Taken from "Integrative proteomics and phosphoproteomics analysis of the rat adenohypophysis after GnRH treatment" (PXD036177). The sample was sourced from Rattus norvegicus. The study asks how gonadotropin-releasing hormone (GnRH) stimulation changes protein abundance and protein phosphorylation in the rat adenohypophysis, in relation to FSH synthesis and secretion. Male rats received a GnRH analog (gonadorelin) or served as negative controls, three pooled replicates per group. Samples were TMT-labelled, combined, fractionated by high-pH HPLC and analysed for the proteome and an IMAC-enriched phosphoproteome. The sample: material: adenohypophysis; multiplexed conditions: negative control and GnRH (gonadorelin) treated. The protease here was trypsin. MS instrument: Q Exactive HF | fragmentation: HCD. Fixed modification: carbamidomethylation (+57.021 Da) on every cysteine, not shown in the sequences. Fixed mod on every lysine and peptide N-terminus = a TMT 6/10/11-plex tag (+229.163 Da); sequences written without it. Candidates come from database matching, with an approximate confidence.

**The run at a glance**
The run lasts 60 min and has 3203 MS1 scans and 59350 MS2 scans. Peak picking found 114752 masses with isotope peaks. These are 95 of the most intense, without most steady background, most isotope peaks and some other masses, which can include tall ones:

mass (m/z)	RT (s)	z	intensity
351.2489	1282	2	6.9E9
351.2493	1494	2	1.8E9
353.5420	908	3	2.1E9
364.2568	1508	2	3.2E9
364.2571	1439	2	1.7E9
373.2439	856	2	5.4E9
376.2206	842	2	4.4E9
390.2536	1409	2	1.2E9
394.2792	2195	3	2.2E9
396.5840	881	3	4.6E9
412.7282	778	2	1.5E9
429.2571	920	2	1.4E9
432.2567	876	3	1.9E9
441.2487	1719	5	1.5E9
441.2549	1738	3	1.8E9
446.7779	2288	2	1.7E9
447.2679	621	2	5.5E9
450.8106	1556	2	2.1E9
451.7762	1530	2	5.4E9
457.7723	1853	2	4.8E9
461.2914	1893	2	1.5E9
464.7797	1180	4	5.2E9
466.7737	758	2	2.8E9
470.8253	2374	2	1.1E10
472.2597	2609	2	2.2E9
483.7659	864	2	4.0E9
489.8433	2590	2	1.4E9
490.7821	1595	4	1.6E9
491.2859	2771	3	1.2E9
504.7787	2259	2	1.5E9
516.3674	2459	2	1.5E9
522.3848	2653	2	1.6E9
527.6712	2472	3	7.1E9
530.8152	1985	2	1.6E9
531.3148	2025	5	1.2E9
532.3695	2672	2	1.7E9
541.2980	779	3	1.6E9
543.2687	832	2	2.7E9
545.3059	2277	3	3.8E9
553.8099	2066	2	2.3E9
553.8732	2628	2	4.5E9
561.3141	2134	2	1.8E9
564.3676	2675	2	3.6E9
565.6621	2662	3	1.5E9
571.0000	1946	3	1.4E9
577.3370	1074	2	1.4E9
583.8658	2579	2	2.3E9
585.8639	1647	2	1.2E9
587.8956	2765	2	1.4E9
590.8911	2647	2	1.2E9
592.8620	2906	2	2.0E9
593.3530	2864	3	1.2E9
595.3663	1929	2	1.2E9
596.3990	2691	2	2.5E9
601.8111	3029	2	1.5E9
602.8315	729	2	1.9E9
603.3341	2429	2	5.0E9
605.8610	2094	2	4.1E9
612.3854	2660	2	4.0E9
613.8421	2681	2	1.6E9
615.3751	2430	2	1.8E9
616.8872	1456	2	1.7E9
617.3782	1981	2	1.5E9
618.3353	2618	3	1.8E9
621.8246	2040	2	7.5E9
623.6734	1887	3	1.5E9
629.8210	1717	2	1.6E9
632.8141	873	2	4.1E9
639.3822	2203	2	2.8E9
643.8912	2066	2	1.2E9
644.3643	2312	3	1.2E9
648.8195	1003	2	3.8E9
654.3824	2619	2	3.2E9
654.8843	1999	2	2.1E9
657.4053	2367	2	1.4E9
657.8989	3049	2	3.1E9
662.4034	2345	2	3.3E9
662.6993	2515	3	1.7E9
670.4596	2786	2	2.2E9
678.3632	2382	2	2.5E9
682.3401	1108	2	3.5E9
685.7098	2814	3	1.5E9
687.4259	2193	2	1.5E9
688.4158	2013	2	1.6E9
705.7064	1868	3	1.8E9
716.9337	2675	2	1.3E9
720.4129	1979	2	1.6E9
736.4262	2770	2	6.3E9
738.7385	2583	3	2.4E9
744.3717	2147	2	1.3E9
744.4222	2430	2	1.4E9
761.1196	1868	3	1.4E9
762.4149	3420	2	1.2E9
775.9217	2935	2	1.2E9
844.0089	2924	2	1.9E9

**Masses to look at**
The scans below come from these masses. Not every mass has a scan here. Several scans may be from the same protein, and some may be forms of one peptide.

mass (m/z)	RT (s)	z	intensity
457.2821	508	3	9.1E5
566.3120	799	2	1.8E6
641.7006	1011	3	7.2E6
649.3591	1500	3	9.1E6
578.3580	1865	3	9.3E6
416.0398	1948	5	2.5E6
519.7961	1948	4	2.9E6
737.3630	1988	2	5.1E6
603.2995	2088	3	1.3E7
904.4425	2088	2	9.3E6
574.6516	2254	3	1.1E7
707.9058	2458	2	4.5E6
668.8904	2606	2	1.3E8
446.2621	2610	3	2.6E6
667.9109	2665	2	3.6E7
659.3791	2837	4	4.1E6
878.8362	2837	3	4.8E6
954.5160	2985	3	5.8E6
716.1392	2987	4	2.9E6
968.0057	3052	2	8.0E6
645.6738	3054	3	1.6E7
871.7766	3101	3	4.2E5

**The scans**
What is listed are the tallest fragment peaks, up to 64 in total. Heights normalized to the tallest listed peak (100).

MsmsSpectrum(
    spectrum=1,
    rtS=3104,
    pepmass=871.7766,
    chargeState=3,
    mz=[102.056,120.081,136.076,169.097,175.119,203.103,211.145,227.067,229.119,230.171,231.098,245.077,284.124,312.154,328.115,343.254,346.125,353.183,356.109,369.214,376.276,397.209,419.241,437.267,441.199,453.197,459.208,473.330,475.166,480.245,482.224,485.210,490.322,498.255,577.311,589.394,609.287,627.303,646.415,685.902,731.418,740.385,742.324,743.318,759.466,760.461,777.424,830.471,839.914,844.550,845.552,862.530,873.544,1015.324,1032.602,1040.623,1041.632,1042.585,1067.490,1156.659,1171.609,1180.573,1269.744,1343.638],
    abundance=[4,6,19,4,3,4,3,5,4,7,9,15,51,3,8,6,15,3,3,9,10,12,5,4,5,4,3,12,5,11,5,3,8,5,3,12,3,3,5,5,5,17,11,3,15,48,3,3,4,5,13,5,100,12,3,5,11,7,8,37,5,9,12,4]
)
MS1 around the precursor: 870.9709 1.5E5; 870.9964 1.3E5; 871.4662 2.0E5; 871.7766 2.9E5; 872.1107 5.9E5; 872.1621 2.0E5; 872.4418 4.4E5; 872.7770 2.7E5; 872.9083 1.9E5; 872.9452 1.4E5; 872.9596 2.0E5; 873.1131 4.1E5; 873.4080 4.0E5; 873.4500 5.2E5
Leading candidate: FEAYPN[Deamidated]DLYVEGLPENIPFR (confidence 80%); other (confidence 20%)
Explained peaks:
- Imm-E, 102.056
- Imm-F, 120.081
- Imm-Y, 136.076
- y_1, 175.119
- intact tag, 230.171
- y_3, 419.241
- b_4, 740.385
- b_7, 1067.490
- y_10, 1171.609
- b_8, 1180.573
- b_9, 1343.638

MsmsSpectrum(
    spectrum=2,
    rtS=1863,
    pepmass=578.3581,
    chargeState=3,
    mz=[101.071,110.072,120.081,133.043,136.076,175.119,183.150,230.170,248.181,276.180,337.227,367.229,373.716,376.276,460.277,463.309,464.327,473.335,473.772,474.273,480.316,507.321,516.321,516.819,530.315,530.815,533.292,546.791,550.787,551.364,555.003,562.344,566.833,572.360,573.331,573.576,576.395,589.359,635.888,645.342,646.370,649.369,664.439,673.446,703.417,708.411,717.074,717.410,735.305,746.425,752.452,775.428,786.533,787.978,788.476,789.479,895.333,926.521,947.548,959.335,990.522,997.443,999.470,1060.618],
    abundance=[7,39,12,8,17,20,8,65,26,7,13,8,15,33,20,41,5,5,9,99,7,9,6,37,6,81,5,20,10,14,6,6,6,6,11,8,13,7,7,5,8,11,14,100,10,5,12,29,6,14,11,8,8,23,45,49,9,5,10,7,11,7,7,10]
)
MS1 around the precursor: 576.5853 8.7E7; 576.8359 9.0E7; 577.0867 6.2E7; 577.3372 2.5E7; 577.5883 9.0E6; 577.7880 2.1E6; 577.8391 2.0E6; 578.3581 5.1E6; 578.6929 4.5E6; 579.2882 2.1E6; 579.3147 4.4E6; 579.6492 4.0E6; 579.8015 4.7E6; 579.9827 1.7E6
Leading candidate: AKCEIPLSK (confidence 98%)
Explained peaks:
- Imm-C(cam), 133.043
- intact tag, 230.170
- y_4++, 337.227
- y_1, 376.276
- y_2, 463.309
- b_4++, 474.273
- b_5++, 530.815
- prec-H2O+++, 572.360
- y_3, 576.395
- b_7++, 635.888
- y_4, 673.446
- y_5, 786.533
- b_4, 947.548
- b_5, 1060.618

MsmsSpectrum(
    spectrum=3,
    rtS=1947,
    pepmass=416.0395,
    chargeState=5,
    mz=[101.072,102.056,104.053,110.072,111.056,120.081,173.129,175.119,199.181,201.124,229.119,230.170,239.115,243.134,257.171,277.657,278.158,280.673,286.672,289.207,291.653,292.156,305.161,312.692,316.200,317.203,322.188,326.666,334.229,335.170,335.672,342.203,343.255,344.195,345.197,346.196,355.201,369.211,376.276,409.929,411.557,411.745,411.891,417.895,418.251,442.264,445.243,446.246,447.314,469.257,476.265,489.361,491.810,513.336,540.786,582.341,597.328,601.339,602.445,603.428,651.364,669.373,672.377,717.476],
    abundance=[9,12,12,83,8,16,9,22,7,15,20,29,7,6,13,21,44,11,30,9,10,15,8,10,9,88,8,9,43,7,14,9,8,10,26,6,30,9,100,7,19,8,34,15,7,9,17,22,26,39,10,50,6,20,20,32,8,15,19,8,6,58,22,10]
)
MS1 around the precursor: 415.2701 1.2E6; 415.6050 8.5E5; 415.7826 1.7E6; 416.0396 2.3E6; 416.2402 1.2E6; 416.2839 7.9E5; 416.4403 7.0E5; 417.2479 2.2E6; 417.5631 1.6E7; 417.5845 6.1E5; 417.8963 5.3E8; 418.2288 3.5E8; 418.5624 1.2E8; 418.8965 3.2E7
Leading candidate: RADHLEELLEQHK (confidence 99%)
Explained peaks:
- Imm-Q, 101.072
- Imm-E, 102.056
- Imm-H, 110.072
- intact tag, 230.170
- y_2++, 257.171
- b_3-NH3++, 278.158
- b_3++, 286.672
- b_4-H2O++, 346.196
- b_4++, 355.201
- y_1, 376.276
- b_5++, 411.745
- y_5++, 442.264
- b_6++, 476.265
- y_2, 513.336
- b_7++, 540.786
- b_8++, 597.328

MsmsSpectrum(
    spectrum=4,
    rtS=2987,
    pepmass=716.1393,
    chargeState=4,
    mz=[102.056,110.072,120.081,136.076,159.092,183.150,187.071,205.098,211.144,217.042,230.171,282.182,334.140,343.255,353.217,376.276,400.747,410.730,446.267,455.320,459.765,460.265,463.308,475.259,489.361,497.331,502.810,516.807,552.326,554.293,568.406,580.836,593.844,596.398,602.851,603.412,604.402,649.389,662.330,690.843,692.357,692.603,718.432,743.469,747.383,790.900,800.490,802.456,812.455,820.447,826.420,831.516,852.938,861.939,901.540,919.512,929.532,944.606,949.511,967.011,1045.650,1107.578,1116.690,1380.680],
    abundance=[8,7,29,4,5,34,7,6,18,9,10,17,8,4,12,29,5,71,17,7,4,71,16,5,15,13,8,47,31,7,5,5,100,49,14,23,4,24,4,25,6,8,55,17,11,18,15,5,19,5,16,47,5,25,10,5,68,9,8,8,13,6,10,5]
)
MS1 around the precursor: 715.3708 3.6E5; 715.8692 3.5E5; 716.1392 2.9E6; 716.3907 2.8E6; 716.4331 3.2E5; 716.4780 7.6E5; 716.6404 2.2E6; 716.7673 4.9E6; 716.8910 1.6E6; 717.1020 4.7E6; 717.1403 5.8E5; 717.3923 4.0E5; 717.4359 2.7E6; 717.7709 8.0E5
Leading candidate: GPLVFGEPIAASLGTDGTHYWSK (confidence 99%)
Explained peaks:
- Imm-E, 102.056
- Imm-H, 110.072
- Imm-F, 120.081
- Imm-Y, 136.076
- Imm-W, 159.092
- intact tag, 230.171
- PIA internal, 282.182
- FGE internal, 334.140
- PIAA internal, 353.217
- y_1, 376.276
- y_2, 463.308
- y_5++, 475.259
- b_3, 497.331
- y_7++, 554.293
- a_4, 568.406
- b_4, 596.398
- y_3, 649.389
- y_9++, 662.330
- y_10++, 690.843
- b_5, 743.469
- y_11++, 747.383
- y_12++, 790.900
- b_6, 800.490
- y_4, 812.455
- y_13++, 826.420
- y_14-H2O++, 852.938
- y_14++, 861.939
- a_7, 901.540
- b_7, 929.532
- y_5, 949.511
- y_16++, 967.011
- y_7, 1107.578
- y_10, 1380.680

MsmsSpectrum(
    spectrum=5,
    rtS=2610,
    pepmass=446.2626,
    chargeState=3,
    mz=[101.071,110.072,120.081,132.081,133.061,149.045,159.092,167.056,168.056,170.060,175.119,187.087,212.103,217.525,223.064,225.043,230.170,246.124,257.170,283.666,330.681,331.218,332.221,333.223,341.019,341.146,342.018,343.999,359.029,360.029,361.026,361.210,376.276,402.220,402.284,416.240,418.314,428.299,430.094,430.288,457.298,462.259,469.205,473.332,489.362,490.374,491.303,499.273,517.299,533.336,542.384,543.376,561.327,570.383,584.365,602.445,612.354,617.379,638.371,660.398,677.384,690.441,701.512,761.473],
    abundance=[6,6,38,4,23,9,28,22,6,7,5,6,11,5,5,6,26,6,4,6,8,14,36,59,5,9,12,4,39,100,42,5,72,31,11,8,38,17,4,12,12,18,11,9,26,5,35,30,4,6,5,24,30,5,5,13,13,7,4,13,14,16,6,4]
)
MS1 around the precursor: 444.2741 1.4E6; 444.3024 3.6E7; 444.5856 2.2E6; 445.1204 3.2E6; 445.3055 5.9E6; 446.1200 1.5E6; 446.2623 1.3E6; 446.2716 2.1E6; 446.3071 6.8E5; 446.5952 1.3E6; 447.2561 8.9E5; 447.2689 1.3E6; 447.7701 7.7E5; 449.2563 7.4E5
Leading candidate: MTVVWDK (confidence 98%)
Explained peaks:
- Imm-W, 159.092
- intact tag, 230.170
- y_3-NH3++, 330.681
- b_1, 361.210
- y_1, 376.276
- b_2, 462.259
- y_2, 491.303
- a_3, 533.336
- b_3, 561.327
- b_4, 660.398
- y_3, 677.384

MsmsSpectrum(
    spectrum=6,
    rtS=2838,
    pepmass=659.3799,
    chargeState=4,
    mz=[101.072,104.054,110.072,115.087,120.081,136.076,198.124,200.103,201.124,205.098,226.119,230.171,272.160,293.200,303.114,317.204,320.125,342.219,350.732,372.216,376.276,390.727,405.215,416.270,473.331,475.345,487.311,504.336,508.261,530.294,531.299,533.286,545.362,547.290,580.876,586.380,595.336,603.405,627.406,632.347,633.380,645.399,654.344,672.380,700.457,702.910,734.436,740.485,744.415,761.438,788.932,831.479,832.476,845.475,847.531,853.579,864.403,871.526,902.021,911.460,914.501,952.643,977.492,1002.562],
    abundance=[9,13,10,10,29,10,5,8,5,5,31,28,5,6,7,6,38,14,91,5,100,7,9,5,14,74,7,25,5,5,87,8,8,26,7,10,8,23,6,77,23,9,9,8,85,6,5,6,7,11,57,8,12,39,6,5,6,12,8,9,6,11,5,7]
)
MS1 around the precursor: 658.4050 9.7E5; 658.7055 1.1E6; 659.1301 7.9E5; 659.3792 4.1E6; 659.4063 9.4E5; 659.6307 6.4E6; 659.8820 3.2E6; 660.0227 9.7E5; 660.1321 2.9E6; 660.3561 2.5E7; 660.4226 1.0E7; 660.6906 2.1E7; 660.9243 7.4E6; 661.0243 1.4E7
Leading candidate: GLGAVILVHAEN[Deamidated]GDLIAQEQK (confidence 98%)
Explained peaks:
- Imm-Q, 101.072
- Imm-H, 110.072
- intact tag, 230.171
- y_4-H2O++, 372.216
- y_1, 376.276
- y_2-NH3, 487.311
- y_2, 504.336
- b_9++, 545.362
- b_10++, 580.876
- b_5, 627.406
- y_15+++, 632.347
- y_3, 633.380
- b_11++, 645.399
- b_12++, 702.910
- b_6, 740.485
- y_4-NH3, 744.415
- y_4, 761.438
- b_14++, 788.932
- y_5, 832.476
- b_15++, 845.475
- b_7, 853.579
- b_16++, 902.021
- b_8, 952.643

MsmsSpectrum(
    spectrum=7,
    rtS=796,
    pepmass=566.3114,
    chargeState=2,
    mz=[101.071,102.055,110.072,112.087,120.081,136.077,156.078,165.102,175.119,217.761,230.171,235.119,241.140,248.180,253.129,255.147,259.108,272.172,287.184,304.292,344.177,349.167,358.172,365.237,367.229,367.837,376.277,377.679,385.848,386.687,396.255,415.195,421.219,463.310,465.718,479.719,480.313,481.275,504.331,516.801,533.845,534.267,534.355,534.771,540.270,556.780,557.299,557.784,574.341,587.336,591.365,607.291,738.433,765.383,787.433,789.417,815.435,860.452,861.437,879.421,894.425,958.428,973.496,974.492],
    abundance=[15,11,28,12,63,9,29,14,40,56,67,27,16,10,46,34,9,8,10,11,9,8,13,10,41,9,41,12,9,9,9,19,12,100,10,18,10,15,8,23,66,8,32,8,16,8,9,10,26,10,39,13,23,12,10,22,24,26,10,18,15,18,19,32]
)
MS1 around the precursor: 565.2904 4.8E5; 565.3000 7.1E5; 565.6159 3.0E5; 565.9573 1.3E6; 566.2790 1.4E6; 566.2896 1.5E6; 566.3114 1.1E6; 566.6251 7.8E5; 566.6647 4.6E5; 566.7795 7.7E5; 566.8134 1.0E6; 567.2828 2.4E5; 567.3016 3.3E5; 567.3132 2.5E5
Leading candidate: TQQMAAPR (confidence 55%); other (confidence 45%)
Explained peaks:
- Imm-Q, 101.071
- Imm-R-NH3, 112.087
- y_1, 175.119
- intact tag, 230.171
- y_2-NH3, 255.147
- y_2, 272.172
- b_3, 587.336
- b_5, 789.417
- b_6, 860.452

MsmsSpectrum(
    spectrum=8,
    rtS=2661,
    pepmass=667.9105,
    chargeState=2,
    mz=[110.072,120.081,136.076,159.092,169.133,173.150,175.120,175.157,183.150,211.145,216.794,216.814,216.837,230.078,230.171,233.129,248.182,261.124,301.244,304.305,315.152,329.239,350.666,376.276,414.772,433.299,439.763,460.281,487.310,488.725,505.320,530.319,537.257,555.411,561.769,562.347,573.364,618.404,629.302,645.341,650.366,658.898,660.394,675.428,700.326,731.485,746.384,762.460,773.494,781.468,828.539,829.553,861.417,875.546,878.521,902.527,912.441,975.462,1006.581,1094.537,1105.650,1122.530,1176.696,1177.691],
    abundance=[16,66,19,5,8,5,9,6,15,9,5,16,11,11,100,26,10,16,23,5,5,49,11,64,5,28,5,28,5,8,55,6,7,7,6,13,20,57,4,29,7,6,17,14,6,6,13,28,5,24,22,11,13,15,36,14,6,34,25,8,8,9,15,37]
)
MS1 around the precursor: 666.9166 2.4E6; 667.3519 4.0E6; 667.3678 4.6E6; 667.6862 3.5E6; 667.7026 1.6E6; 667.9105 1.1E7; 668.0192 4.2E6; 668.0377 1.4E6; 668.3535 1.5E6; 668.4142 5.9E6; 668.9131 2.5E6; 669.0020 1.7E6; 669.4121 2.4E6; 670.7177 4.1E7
Leading candidate: VMLSLEGK (confidence 99%)
Explained peaks:
- intact tag, 230.171
- a_1, 301.244
- b_1, 329.239
- y_1, 376.276
- y_2, 433.299
- b_2, 460.281
- y_3, 562.347
- b_3, 573.364
- prec-H2O++, 658.898
- b_4, 660.394
- y_4, 675.428
- y_5, 762.460
- b_5, 773.494
- y_6, 875.546
- b_6, 902.527
- y_7, 1006.581

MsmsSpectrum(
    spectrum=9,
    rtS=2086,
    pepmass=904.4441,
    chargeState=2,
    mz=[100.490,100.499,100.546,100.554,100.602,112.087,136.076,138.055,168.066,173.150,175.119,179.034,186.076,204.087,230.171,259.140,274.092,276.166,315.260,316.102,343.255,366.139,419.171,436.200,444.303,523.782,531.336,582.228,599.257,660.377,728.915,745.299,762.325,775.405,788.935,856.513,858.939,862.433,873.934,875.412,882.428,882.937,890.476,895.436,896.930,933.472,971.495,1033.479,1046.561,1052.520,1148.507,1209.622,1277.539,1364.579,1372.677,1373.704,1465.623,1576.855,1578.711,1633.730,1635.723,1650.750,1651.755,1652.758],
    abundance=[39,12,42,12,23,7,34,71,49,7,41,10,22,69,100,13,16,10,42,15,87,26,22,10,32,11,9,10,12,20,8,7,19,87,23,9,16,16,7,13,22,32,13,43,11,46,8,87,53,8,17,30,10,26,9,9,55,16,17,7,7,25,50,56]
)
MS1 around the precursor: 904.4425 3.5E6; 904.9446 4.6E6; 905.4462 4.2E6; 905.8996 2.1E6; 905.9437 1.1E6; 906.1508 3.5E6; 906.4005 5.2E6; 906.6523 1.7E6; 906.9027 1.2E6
Leading candidate: LTSEDSAIYYCTR (confidence 99%)
Explained peaks:
- Imm-R-NH3, 112.087
- Imm-Y, 136.076
- y_1, 175.119
- intact tag, 230.171
- y_2-NH3, 259.140
- y_2, 276.166
- a_1, 315.260
- b_1, 343.255
- y_3-NH3, 419.171
- y_3, 436.200
- b_2, 444.303
- b_3, 531.336
- y_4-NH3, 582.228
- y_4, 599.257
- b_4, 660.377
- y_5-NH3, 745.299
- y_5, 762.325
- b_5, 775.405
- b_6, 862.433
- y_6, 875.412
- prec-H2O++, 895.436
- b_7, 933.472
- y_8, 1033.479
- b_8, 1046.561
- y_9, 1148.507
- b_9, 1209.622
- y_10, 1277.539
- y_11, 1364.579
- b_10, 1372.677
- y_12, 1465.623

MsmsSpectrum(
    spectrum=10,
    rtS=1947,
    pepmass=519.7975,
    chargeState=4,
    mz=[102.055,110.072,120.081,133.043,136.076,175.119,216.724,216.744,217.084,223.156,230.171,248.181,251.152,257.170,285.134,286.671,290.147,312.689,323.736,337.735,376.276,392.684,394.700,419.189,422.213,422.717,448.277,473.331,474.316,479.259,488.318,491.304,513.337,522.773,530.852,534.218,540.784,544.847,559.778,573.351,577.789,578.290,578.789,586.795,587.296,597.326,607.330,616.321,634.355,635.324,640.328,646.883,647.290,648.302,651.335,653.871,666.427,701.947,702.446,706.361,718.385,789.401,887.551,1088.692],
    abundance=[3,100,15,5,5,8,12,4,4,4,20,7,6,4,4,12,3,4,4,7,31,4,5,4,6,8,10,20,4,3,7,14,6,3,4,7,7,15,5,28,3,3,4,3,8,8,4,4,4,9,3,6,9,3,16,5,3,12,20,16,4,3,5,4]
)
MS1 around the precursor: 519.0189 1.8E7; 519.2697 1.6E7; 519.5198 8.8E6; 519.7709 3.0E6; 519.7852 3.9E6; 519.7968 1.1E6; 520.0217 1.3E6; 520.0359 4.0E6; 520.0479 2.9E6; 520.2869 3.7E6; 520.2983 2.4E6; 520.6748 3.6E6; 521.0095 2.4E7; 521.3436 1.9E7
Same neutral mass as scan 3, in a different charge state and at about the same time. The peaks in common include that scan's b_3++, b_7++, b_8++, y_1, y_2 and y_2++.
Leading candidate: RADHLEELLEQHK (confidence 99%)
Explained peaks:
- Imm-E, 102.055
- Imm-H, 110.072
- intact tag, 230.171
- y_2++, 257.170
- b_3++, 286.671
- y_3-NH3++, 312.689
- y_1, 376.276
- b_10+++, 479.259
- y_2, 513.337
- b_7++, 540.784
- b_8++, 597.326
- b_9++, 653.871
- b_10++, 718.385

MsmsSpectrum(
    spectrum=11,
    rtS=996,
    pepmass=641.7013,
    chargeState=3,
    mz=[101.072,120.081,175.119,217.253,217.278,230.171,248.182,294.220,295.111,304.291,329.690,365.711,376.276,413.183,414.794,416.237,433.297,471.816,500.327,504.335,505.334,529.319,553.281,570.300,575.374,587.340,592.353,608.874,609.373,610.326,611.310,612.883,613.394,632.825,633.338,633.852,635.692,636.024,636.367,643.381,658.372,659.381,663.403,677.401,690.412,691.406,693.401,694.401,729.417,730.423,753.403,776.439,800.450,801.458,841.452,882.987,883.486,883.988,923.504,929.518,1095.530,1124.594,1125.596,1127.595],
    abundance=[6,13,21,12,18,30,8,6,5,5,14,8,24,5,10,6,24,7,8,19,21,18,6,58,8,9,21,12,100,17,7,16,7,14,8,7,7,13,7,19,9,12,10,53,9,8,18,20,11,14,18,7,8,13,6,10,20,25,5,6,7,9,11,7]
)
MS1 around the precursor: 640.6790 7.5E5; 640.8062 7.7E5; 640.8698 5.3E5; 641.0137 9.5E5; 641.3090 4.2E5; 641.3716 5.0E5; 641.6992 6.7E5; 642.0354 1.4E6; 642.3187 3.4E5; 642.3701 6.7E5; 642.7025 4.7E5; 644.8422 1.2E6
Leading candidate: KLQGGGPQEPPNSR (confidence 99%)
Explained peaks:
- Imm-Q, 101.072
- y_1, 175.119
- intact tag, 230.171
- b_1++, 294.220
- b_3++, 414.794
- b_5++, 471.816
- b_6++, 500.327
- y_5-NH3, 553.281
- y_5, 570.300
- b_8++, 612.883
- prec-NH3+++, 636.024
- b_9++, 677.401
- y_11, 1095.530

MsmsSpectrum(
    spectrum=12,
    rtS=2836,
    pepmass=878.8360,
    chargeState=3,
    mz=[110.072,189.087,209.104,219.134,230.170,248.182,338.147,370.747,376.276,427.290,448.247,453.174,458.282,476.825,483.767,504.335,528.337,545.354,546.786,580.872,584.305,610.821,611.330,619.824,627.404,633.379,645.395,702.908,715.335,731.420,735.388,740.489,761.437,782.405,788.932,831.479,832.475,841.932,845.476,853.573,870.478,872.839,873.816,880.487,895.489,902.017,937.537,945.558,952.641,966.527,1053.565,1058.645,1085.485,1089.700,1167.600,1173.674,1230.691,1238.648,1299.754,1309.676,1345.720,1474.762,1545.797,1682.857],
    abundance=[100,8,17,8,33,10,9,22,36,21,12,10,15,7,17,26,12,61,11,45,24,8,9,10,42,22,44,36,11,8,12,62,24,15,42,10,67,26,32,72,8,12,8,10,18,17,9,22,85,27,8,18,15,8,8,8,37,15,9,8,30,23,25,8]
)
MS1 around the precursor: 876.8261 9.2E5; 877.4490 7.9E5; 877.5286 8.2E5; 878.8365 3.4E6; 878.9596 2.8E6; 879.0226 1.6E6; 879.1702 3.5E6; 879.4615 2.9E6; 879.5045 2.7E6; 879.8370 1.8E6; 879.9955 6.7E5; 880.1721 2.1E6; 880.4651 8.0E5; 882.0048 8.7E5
Same neutral mass as scan 6, at another charge and at about the same time. Shared peaks include scan 6's b_14++, b_15++, b_16++, y_1, y_2, y_3, y_4 and y_5.
Leading candidate: GLGAVILVHAEN[Deamidated]GDLIAQEQK (confidence 99%)
Explained peaks:
- Imm-H, 110.072
- HA internal, 209.104
- intact tag, 230.170
- HAE internal, 338.147
- y_1, 376.276
- HAEN[Deamidated] internal, 453.174
- y_2, 504.335
- b_4, 528.337
- b_9++, 545.354
- b_10++, 580.872
- b_5, 627.404
- y_3, 633.379
- b_11++, 645.395
- b_12++, 702.908
- b_13++, 731.420
- b_6, 740.489
- y_4, 761.437
- b_14++, 788.932
- y_5, 832.475
- y_13++, 841.932
- b_15++, 845.476
- b_7, 853.573
- prec-H2O+++, 872.839
- b_16++, 902.017
- b_17++, 937.537
- y_6, 945.558
- b_8, 952.641
- y_7, 1058.645
- b_9, 1089.700
- y_8, 1173.674
- y_9, 1230.691
- y_10, 1345.720
- y_11, 1474.762
- y_12, 1545.797
- y_13, 1682.857

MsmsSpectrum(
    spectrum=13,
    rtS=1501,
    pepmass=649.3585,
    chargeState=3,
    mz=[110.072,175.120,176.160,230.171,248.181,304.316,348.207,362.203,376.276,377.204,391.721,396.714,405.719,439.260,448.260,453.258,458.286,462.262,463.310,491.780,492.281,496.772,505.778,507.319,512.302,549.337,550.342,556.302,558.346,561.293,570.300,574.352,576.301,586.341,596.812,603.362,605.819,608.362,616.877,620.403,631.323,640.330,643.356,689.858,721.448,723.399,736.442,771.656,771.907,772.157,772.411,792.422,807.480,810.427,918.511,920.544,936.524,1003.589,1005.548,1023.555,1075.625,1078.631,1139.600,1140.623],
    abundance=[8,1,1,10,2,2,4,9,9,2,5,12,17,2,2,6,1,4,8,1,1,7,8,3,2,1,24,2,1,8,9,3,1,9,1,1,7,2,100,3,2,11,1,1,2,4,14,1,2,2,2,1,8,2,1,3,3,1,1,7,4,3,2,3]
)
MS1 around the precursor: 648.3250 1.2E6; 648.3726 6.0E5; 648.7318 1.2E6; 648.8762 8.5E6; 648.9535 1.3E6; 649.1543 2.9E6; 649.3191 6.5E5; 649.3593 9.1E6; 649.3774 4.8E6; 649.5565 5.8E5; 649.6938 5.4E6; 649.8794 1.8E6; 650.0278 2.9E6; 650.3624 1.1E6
Leading candidate: VEGAHSLSEASVSSK (confidence 99%)
Explained peaks:
- Imm-H, 110.072
- intact tag, 230.171
- b_5++, 362.203
- y_1, 376.276
- b_6-H2O++, 396.714
- b_6++, 405.719
- b_7-H2O++, 453.258
- b_2, 458.286
- b_7++, 462.262
- y_2, 463.310
- b_8-H2O++, 496.772
- b_8++, 505.778
- y_3, 550.342
- a_4, 558.346
- b_9-H2O++, 561.293
- b_9++, 570.300
- b_4, 586.341
- b_10-H2O++, 596.812
- b_10++, 605.819
- b_11-H2O++, 640.330
- prec-H2O+++, 643.356
- b_12-H2O++, 689.858
- b_5, 723.399
- y_5, 736.442
- b_6-H2O, 792.422
- y_6, 807.480
- b_6, 810.427
- y_7-H2O, 918.511
- y_7, 936.524
- y_8-H2O, 1005.548
- y_8, 1023.555
- b_9, 1139.600
Likely also present: M[Oxidation]AQTIMK/2 at m/z 648.88, with y_2 507.319, b_3 576.301, y_3 620.403, y_4 721.448, y_6 920.544

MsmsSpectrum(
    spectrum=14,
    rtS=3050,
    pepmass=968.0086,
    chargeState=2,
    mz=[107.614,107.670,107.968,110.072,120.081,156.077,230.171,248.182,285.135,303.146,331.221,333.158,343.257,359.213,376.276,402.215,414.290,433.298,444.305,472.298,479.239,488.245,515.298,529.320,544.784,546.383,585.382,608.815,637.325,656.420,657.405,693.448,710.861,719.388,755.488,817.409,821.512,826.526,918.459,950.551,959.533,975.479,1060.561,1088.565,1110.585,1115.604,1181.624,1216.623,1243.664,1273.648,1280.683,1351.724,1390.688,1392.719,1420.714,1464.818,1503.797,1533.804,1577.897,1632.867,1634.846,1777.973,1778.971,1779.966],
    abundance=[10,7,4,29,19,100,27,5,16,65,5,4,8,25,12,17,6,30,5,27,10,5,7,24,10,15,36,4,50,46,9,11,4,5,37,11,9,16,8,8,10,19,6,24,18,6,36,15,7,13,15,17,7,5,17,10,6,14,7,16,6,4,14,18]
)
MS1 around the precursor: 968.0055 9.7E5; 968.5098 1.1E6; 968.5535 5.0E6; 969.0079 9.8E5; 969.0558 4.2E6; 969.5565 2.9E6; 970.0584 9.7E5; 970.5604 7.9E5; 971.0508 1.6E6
Leading candidate: LADQCTGLQGFLVFH (confidence 99%)
Explained peaks:
- Imm-H, 110.072
- Imm-F, 120.081
- y_1, 156.077
- intact tag, 230.171
- y_2-H2O, 285.135
- y_2, 303.146
- QGF internal, 333.158
- b_1, 343.257
- y_3, 402.215
- b_2, 414.290
- y_4, 515.298
- b_3, 529.320
- y_6, 719.388
- b_5, 817.409
- b_6, 918.459
- b_7, 975.479
- b_8, 1088.565
- b_9, 1216.623
- b_10, 1273.648
- a_11, 1392.719
- b_11, 1420.714
- b_12, 1533.804
- b_13, 1632.867

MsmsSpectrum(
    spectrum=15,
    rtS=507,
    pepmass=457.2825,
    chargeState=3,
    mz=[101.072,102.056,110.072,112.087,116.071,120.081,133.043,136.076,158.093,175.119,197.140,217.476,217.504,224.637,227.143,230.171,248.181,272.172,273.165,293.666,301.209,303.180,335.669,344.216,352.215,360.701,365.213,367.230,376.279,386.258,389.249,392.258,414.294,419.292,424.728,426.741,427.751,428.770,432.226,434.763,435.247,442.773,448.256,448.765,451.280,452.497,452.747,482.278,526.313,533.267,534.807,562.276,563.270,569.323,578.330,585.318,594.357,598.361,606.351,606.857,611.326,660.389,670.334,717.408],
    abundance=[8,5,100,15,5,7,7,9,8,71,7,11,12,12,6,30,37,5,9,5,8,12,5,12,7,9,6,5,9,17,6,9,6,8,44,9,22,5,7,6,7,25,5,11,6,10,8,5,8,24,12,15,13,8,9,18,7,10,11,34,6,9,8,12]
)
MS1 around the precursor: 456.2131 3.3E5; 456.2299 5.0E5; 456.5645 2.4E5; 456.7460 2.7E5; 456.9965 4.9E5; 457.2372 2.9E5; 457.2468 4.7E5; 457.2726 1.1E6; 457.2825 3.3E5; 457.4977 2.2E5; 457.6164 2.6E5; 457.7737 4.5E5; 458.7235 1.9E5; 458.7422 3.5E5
Leading candidate: KLHTQER (confidence 45%); KIHTQER (confidence 45%)
The sequence fits with Ile and with Leu.
Explained peaks (best match):
- Imm-Q, 101.072
- Imm-E, 102.056
- Imm-H, 110.072
- Imm-R-NH3, 112.087
- y_1-NH3, 158.093
- y_1, 175.119
- intact tag, 230.171
- y_5++, 335.669
- b_3++, 419.292
- y_3, 432.226
- prec-H2O+++, 451.280
- y_4, 533.267
- b_6++, 598.361
- y_5, 670.334

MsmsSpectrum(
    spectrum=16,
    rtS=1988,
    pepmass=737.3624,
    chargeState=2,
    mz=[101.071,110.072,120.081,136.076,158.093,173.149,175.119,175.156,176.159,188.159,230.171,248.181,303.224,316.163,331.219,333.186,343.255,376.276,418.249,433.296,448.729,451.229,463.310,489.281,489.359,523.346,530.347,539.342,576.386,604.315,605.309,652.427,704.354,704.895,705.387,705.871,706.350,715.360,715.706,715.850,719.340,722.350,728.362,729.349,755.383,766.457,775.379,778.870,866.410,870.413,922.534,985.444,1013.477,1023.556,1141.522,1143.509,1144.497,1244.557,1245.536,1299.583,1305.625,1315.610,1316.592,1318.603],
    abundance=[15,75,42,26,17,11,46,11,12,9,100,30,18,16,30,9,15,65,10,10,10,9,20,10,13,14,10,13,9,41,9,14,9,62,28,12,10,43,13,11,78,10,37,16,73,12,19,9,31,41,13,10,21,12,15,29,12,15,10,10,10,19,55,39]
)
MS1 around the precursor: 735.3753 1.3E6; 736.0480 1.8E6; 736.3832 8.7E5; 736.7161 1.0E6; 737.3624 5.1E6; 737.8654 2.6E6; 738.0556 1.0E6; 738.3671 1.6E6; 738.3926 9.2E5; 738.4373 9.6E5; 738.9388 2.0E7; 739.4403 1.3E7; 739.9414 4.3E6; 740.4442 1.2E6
Leading candidate: TSADDFFQGTR (confidence 99%)
Explained peaks:
- Imm-Q, 101.071
- Imm-F, 120.081
- y_1-NH3, 158.093
- y_1, 175.119
- intact tag, 230.171
- a_1, 303.224
- y_3-NH3, 316.163
- b_1, 331.219
- y_3, 333.186
- b_2, 418.249
- b_3, 489.281
- b_4, 604.315
- b_5, 719.340
- prec-H2O++, 728.362
- y_6, 755.383
- b_6, 866.410
- y_7, 870.413
- y_8, 985.444
- b_7, 1013.477
- b_8, 1141.522
- y_10, 1143.509
- b_10, 1299.583

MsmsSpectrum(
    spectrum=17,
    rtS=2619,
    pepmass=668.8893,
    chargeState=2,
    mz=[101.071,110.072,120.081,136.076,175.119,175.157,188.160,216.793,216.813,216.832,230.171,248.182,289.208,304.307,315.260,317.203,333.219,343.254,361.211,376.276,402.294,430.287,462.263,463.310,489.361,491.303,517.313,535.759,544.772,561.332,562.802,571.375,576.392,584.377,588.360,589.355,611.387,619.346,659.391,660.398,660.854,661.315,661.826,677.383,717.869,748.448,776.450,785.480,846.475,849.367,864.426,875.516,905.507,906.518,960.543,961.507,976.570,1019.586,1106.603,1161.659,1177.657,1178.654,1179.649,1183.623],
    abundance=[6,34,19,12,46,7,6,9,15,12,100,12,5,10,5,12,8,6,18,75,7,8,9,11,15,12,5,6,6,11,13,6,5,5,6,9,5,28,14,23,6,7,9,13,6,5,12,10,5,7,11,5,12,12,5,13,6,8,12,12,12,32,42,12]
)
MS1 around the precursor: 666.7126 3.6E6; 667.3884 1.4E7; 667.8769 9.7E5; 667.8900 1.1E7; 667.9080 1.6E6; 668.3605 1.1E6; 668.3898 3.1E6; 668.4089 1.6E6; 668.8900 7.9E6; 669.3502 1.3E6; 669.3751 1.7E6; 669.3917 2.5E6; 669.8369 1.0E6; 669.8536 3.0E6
The same neutral mass as scan 5, at another charge and at about the same time. Shared peaks include scan 5's b_1, b_2, b_3, b_4, y_1, y_2 and y_3.
Leading candidate: MTVVWDK (confidence 99%)
Explained peaks:
- intact tag, 230.171
- a_1, 333.219
- b_1, 361.211
- y_1, 376.276
- b_2, 462.263
- y_2, 491.303
- b_3, 561.332
- b_4, 660.398
- y_3, 677.383
- y_4, 776.450
- b_5, 846.475
- y_5, 875.516
- b_6, 961.507
- y_6, 976.570

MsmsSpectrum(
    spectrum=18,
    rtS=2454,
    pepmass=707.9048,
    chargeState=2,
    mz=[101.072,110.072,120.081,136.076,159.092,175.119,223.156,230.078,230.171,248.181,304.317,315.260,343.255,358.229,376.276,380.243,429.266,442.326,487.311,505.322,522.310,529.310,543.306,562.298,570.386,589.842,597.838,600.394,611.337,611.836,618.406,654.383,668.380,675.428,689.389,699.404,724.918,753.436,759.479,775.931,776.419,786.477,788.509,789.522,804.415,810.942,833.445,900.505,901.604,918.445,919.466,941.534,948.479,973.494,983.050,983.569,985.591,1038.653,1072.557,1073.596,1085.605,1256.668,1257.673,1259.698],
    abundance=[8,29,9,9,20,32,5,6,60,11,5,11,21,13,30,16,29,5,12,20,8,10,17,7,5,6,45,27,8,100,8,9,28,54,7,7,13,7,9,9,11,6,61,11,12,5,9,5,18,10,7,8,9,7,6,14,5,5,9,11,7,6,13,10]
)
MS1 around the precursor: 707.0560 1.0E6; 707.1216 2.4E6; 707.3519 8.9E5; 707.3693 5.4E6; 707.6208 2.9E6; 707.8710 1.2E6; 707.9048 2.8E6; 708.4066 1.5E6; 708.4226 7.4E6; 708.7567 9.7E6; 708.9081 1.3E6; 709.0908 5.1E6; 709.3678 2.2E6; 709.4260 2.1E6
Leading candidate: LVQENQWLR (confidence 90%)
Explained peaks:
- Imm-Q, 101.072
- Imm-W, 159.092
- y_1, 175.119
- intact tag, 230.171
- a_1, 315.260
- b_1, 343.255
- b_2, 442.326
- b_3, 570.386
- prec-NH3++, 699.404
- b_6, 941.534
- y_7, 973.494
- y_8, 1072.557
Likely also present: GKDYYHILGIEK/3 at m/z 708.42, with y_1 376.276, y_2 505.322, y_3 618.406, y_4 675.428, b_3 759.479, y_5 788.509, y_6 901.604, y_7 1038.653, b_5 1085.605

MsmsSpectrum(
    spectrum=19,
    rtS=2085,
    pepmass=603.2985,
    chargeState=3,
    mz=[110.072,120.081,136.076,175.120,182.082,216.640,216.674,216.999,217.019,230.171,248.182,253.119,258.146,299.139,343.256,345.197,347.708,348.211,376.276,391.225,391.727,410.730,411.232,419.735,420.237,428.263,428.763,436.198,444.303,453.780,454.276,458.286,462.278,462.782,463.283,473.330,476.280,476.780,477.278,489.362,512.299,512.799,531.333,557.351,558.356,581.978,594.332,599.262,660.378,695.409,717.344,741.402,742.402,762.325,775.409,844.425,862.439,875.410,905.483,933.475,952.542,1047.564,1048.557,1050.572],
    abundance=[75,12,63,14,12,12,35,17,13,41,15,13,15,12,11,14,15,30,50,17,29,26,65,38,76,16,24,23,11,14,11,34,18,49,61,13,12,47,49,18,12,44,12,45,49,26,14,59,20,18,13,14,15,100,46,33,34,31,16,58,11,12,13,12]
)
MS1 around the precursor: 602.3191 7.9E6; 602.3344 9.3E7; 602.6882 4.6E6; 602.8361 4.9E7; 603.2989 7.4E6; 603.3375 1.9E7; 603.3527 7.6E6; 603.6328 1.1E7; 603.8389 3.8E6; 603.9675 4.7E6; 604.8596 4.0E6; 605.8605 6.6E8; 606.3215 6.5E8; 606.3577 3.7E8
The same neutral mass as scan 9, in a different charge state and at about the same time. Recurring here: scan 9's b_5, b_6, b_7, y_1, y_3, y_4, y_5 and y_6.
Leading candidate: LTSEDSAIYYCTR (confidence 99%)
Explained peaks:
- Imm-Y, 136.076
- y_1, 175.120
- intact tag, 230.171
- b_1, 343.256
- y_3, 436.198
- b_2, 444.303
- b_3, 531.333
- y_4, 599.262
- b_4, 660.378
- y_5, 762.325
- b_5, 775.409
- b_6-H2O, 844.425
- b_6, 862.439
- y_6, 875.410
- a_7, 905.483
- b_7, 933.475

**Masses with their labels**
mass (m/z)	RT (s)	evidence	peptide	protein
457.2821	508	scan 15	KLHTQER (I or L uncertain)	Scaf1
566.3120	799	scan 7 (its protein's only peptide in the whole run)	TQQMAAPR (uncertain)	Cdc40, if the peptide is right (rests on one peptide)
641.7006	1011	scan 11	KLQGGGPQEPPNSR	Klc2
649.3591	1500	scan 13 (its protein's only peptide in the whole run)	VEGAHSLSEASVSSK	Otud4 (rests on one peptide)
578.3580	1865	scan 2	AKCEIPLSK	Xrcc5
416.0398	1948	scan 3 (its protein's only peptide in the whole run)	RADHLEELLEQHK	Cep131 (rests on one peptide)
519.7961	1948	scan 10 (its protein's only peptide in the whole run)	RADHLEELLEQHK	Cep131 (rests on one peptide)
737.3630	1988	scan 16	TSADDFFQGTR	Crmp1
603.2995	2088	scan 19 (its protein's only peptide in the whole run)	LTSEDSAIYYCTR	Ig-like domain-containing protein (A0ABK0L975) (rests on one peptide)
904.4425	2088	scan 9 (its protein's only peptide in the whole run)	LTSEDSAIYYCTR	Ig-like domain-containing protein (A0ABK0L975) (rests on one peptide)
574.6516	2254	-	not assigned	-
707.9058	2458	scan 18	LVQENQWLR	Klc2
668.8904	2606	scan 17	MTVVWDK	Crmp1
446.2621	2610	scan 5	MTVVWDK	Crmp1
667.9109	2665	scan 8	VMLSLEGK	Xrcc5
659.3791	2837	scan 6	GLGAVILVHAEN[Deamidated]GDLIAQEQK	Crmp1
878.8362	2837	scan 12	GLGAVILVHAEN[Deamidated]GDLIAQEQK	Crmp1
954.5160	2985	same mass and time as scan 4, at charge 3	GPLVFGEPIAASLGTDGTHYWSK	Crmp1
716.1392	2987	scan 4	GPLVFGEPIAASLGTDGTHYWSK	Crmp1
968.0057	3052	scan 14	LADQCTGLQGFLVFH	Tuba1b (or a close relative)
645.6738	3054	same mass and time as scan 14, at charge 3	LADQCTGLQGFLVFH	Tuba1b (or a close relative)
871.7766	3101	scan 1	FEAYPN[Deamidated]DLYVEGLPENIPFR (uncertain)	Gtf2i, if the peptide is right

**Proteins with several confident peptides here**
- Scans 2 and 8: 2 peptides of X-ray repair cross complementing 5 (Xrcc5, A0ABK0LB79). These scans cover residues 355-362 and 668-676 of its 876 residues.
- Scans 4, 5, 6, 12, 16 and 17: 4 peptides of Dihydropyrimidinase-related protein 1 (Crmp1, Q62950). These scans cover residues 84-94, 190-210, 271-293 and 362-368 of its 572 residues.
- Scans 11 and 18: 2 peptides of Kinesin light chain (Klc2, A0A8I5Y868). These scans cover residues 172-180 and 633-646 of its 692 residues.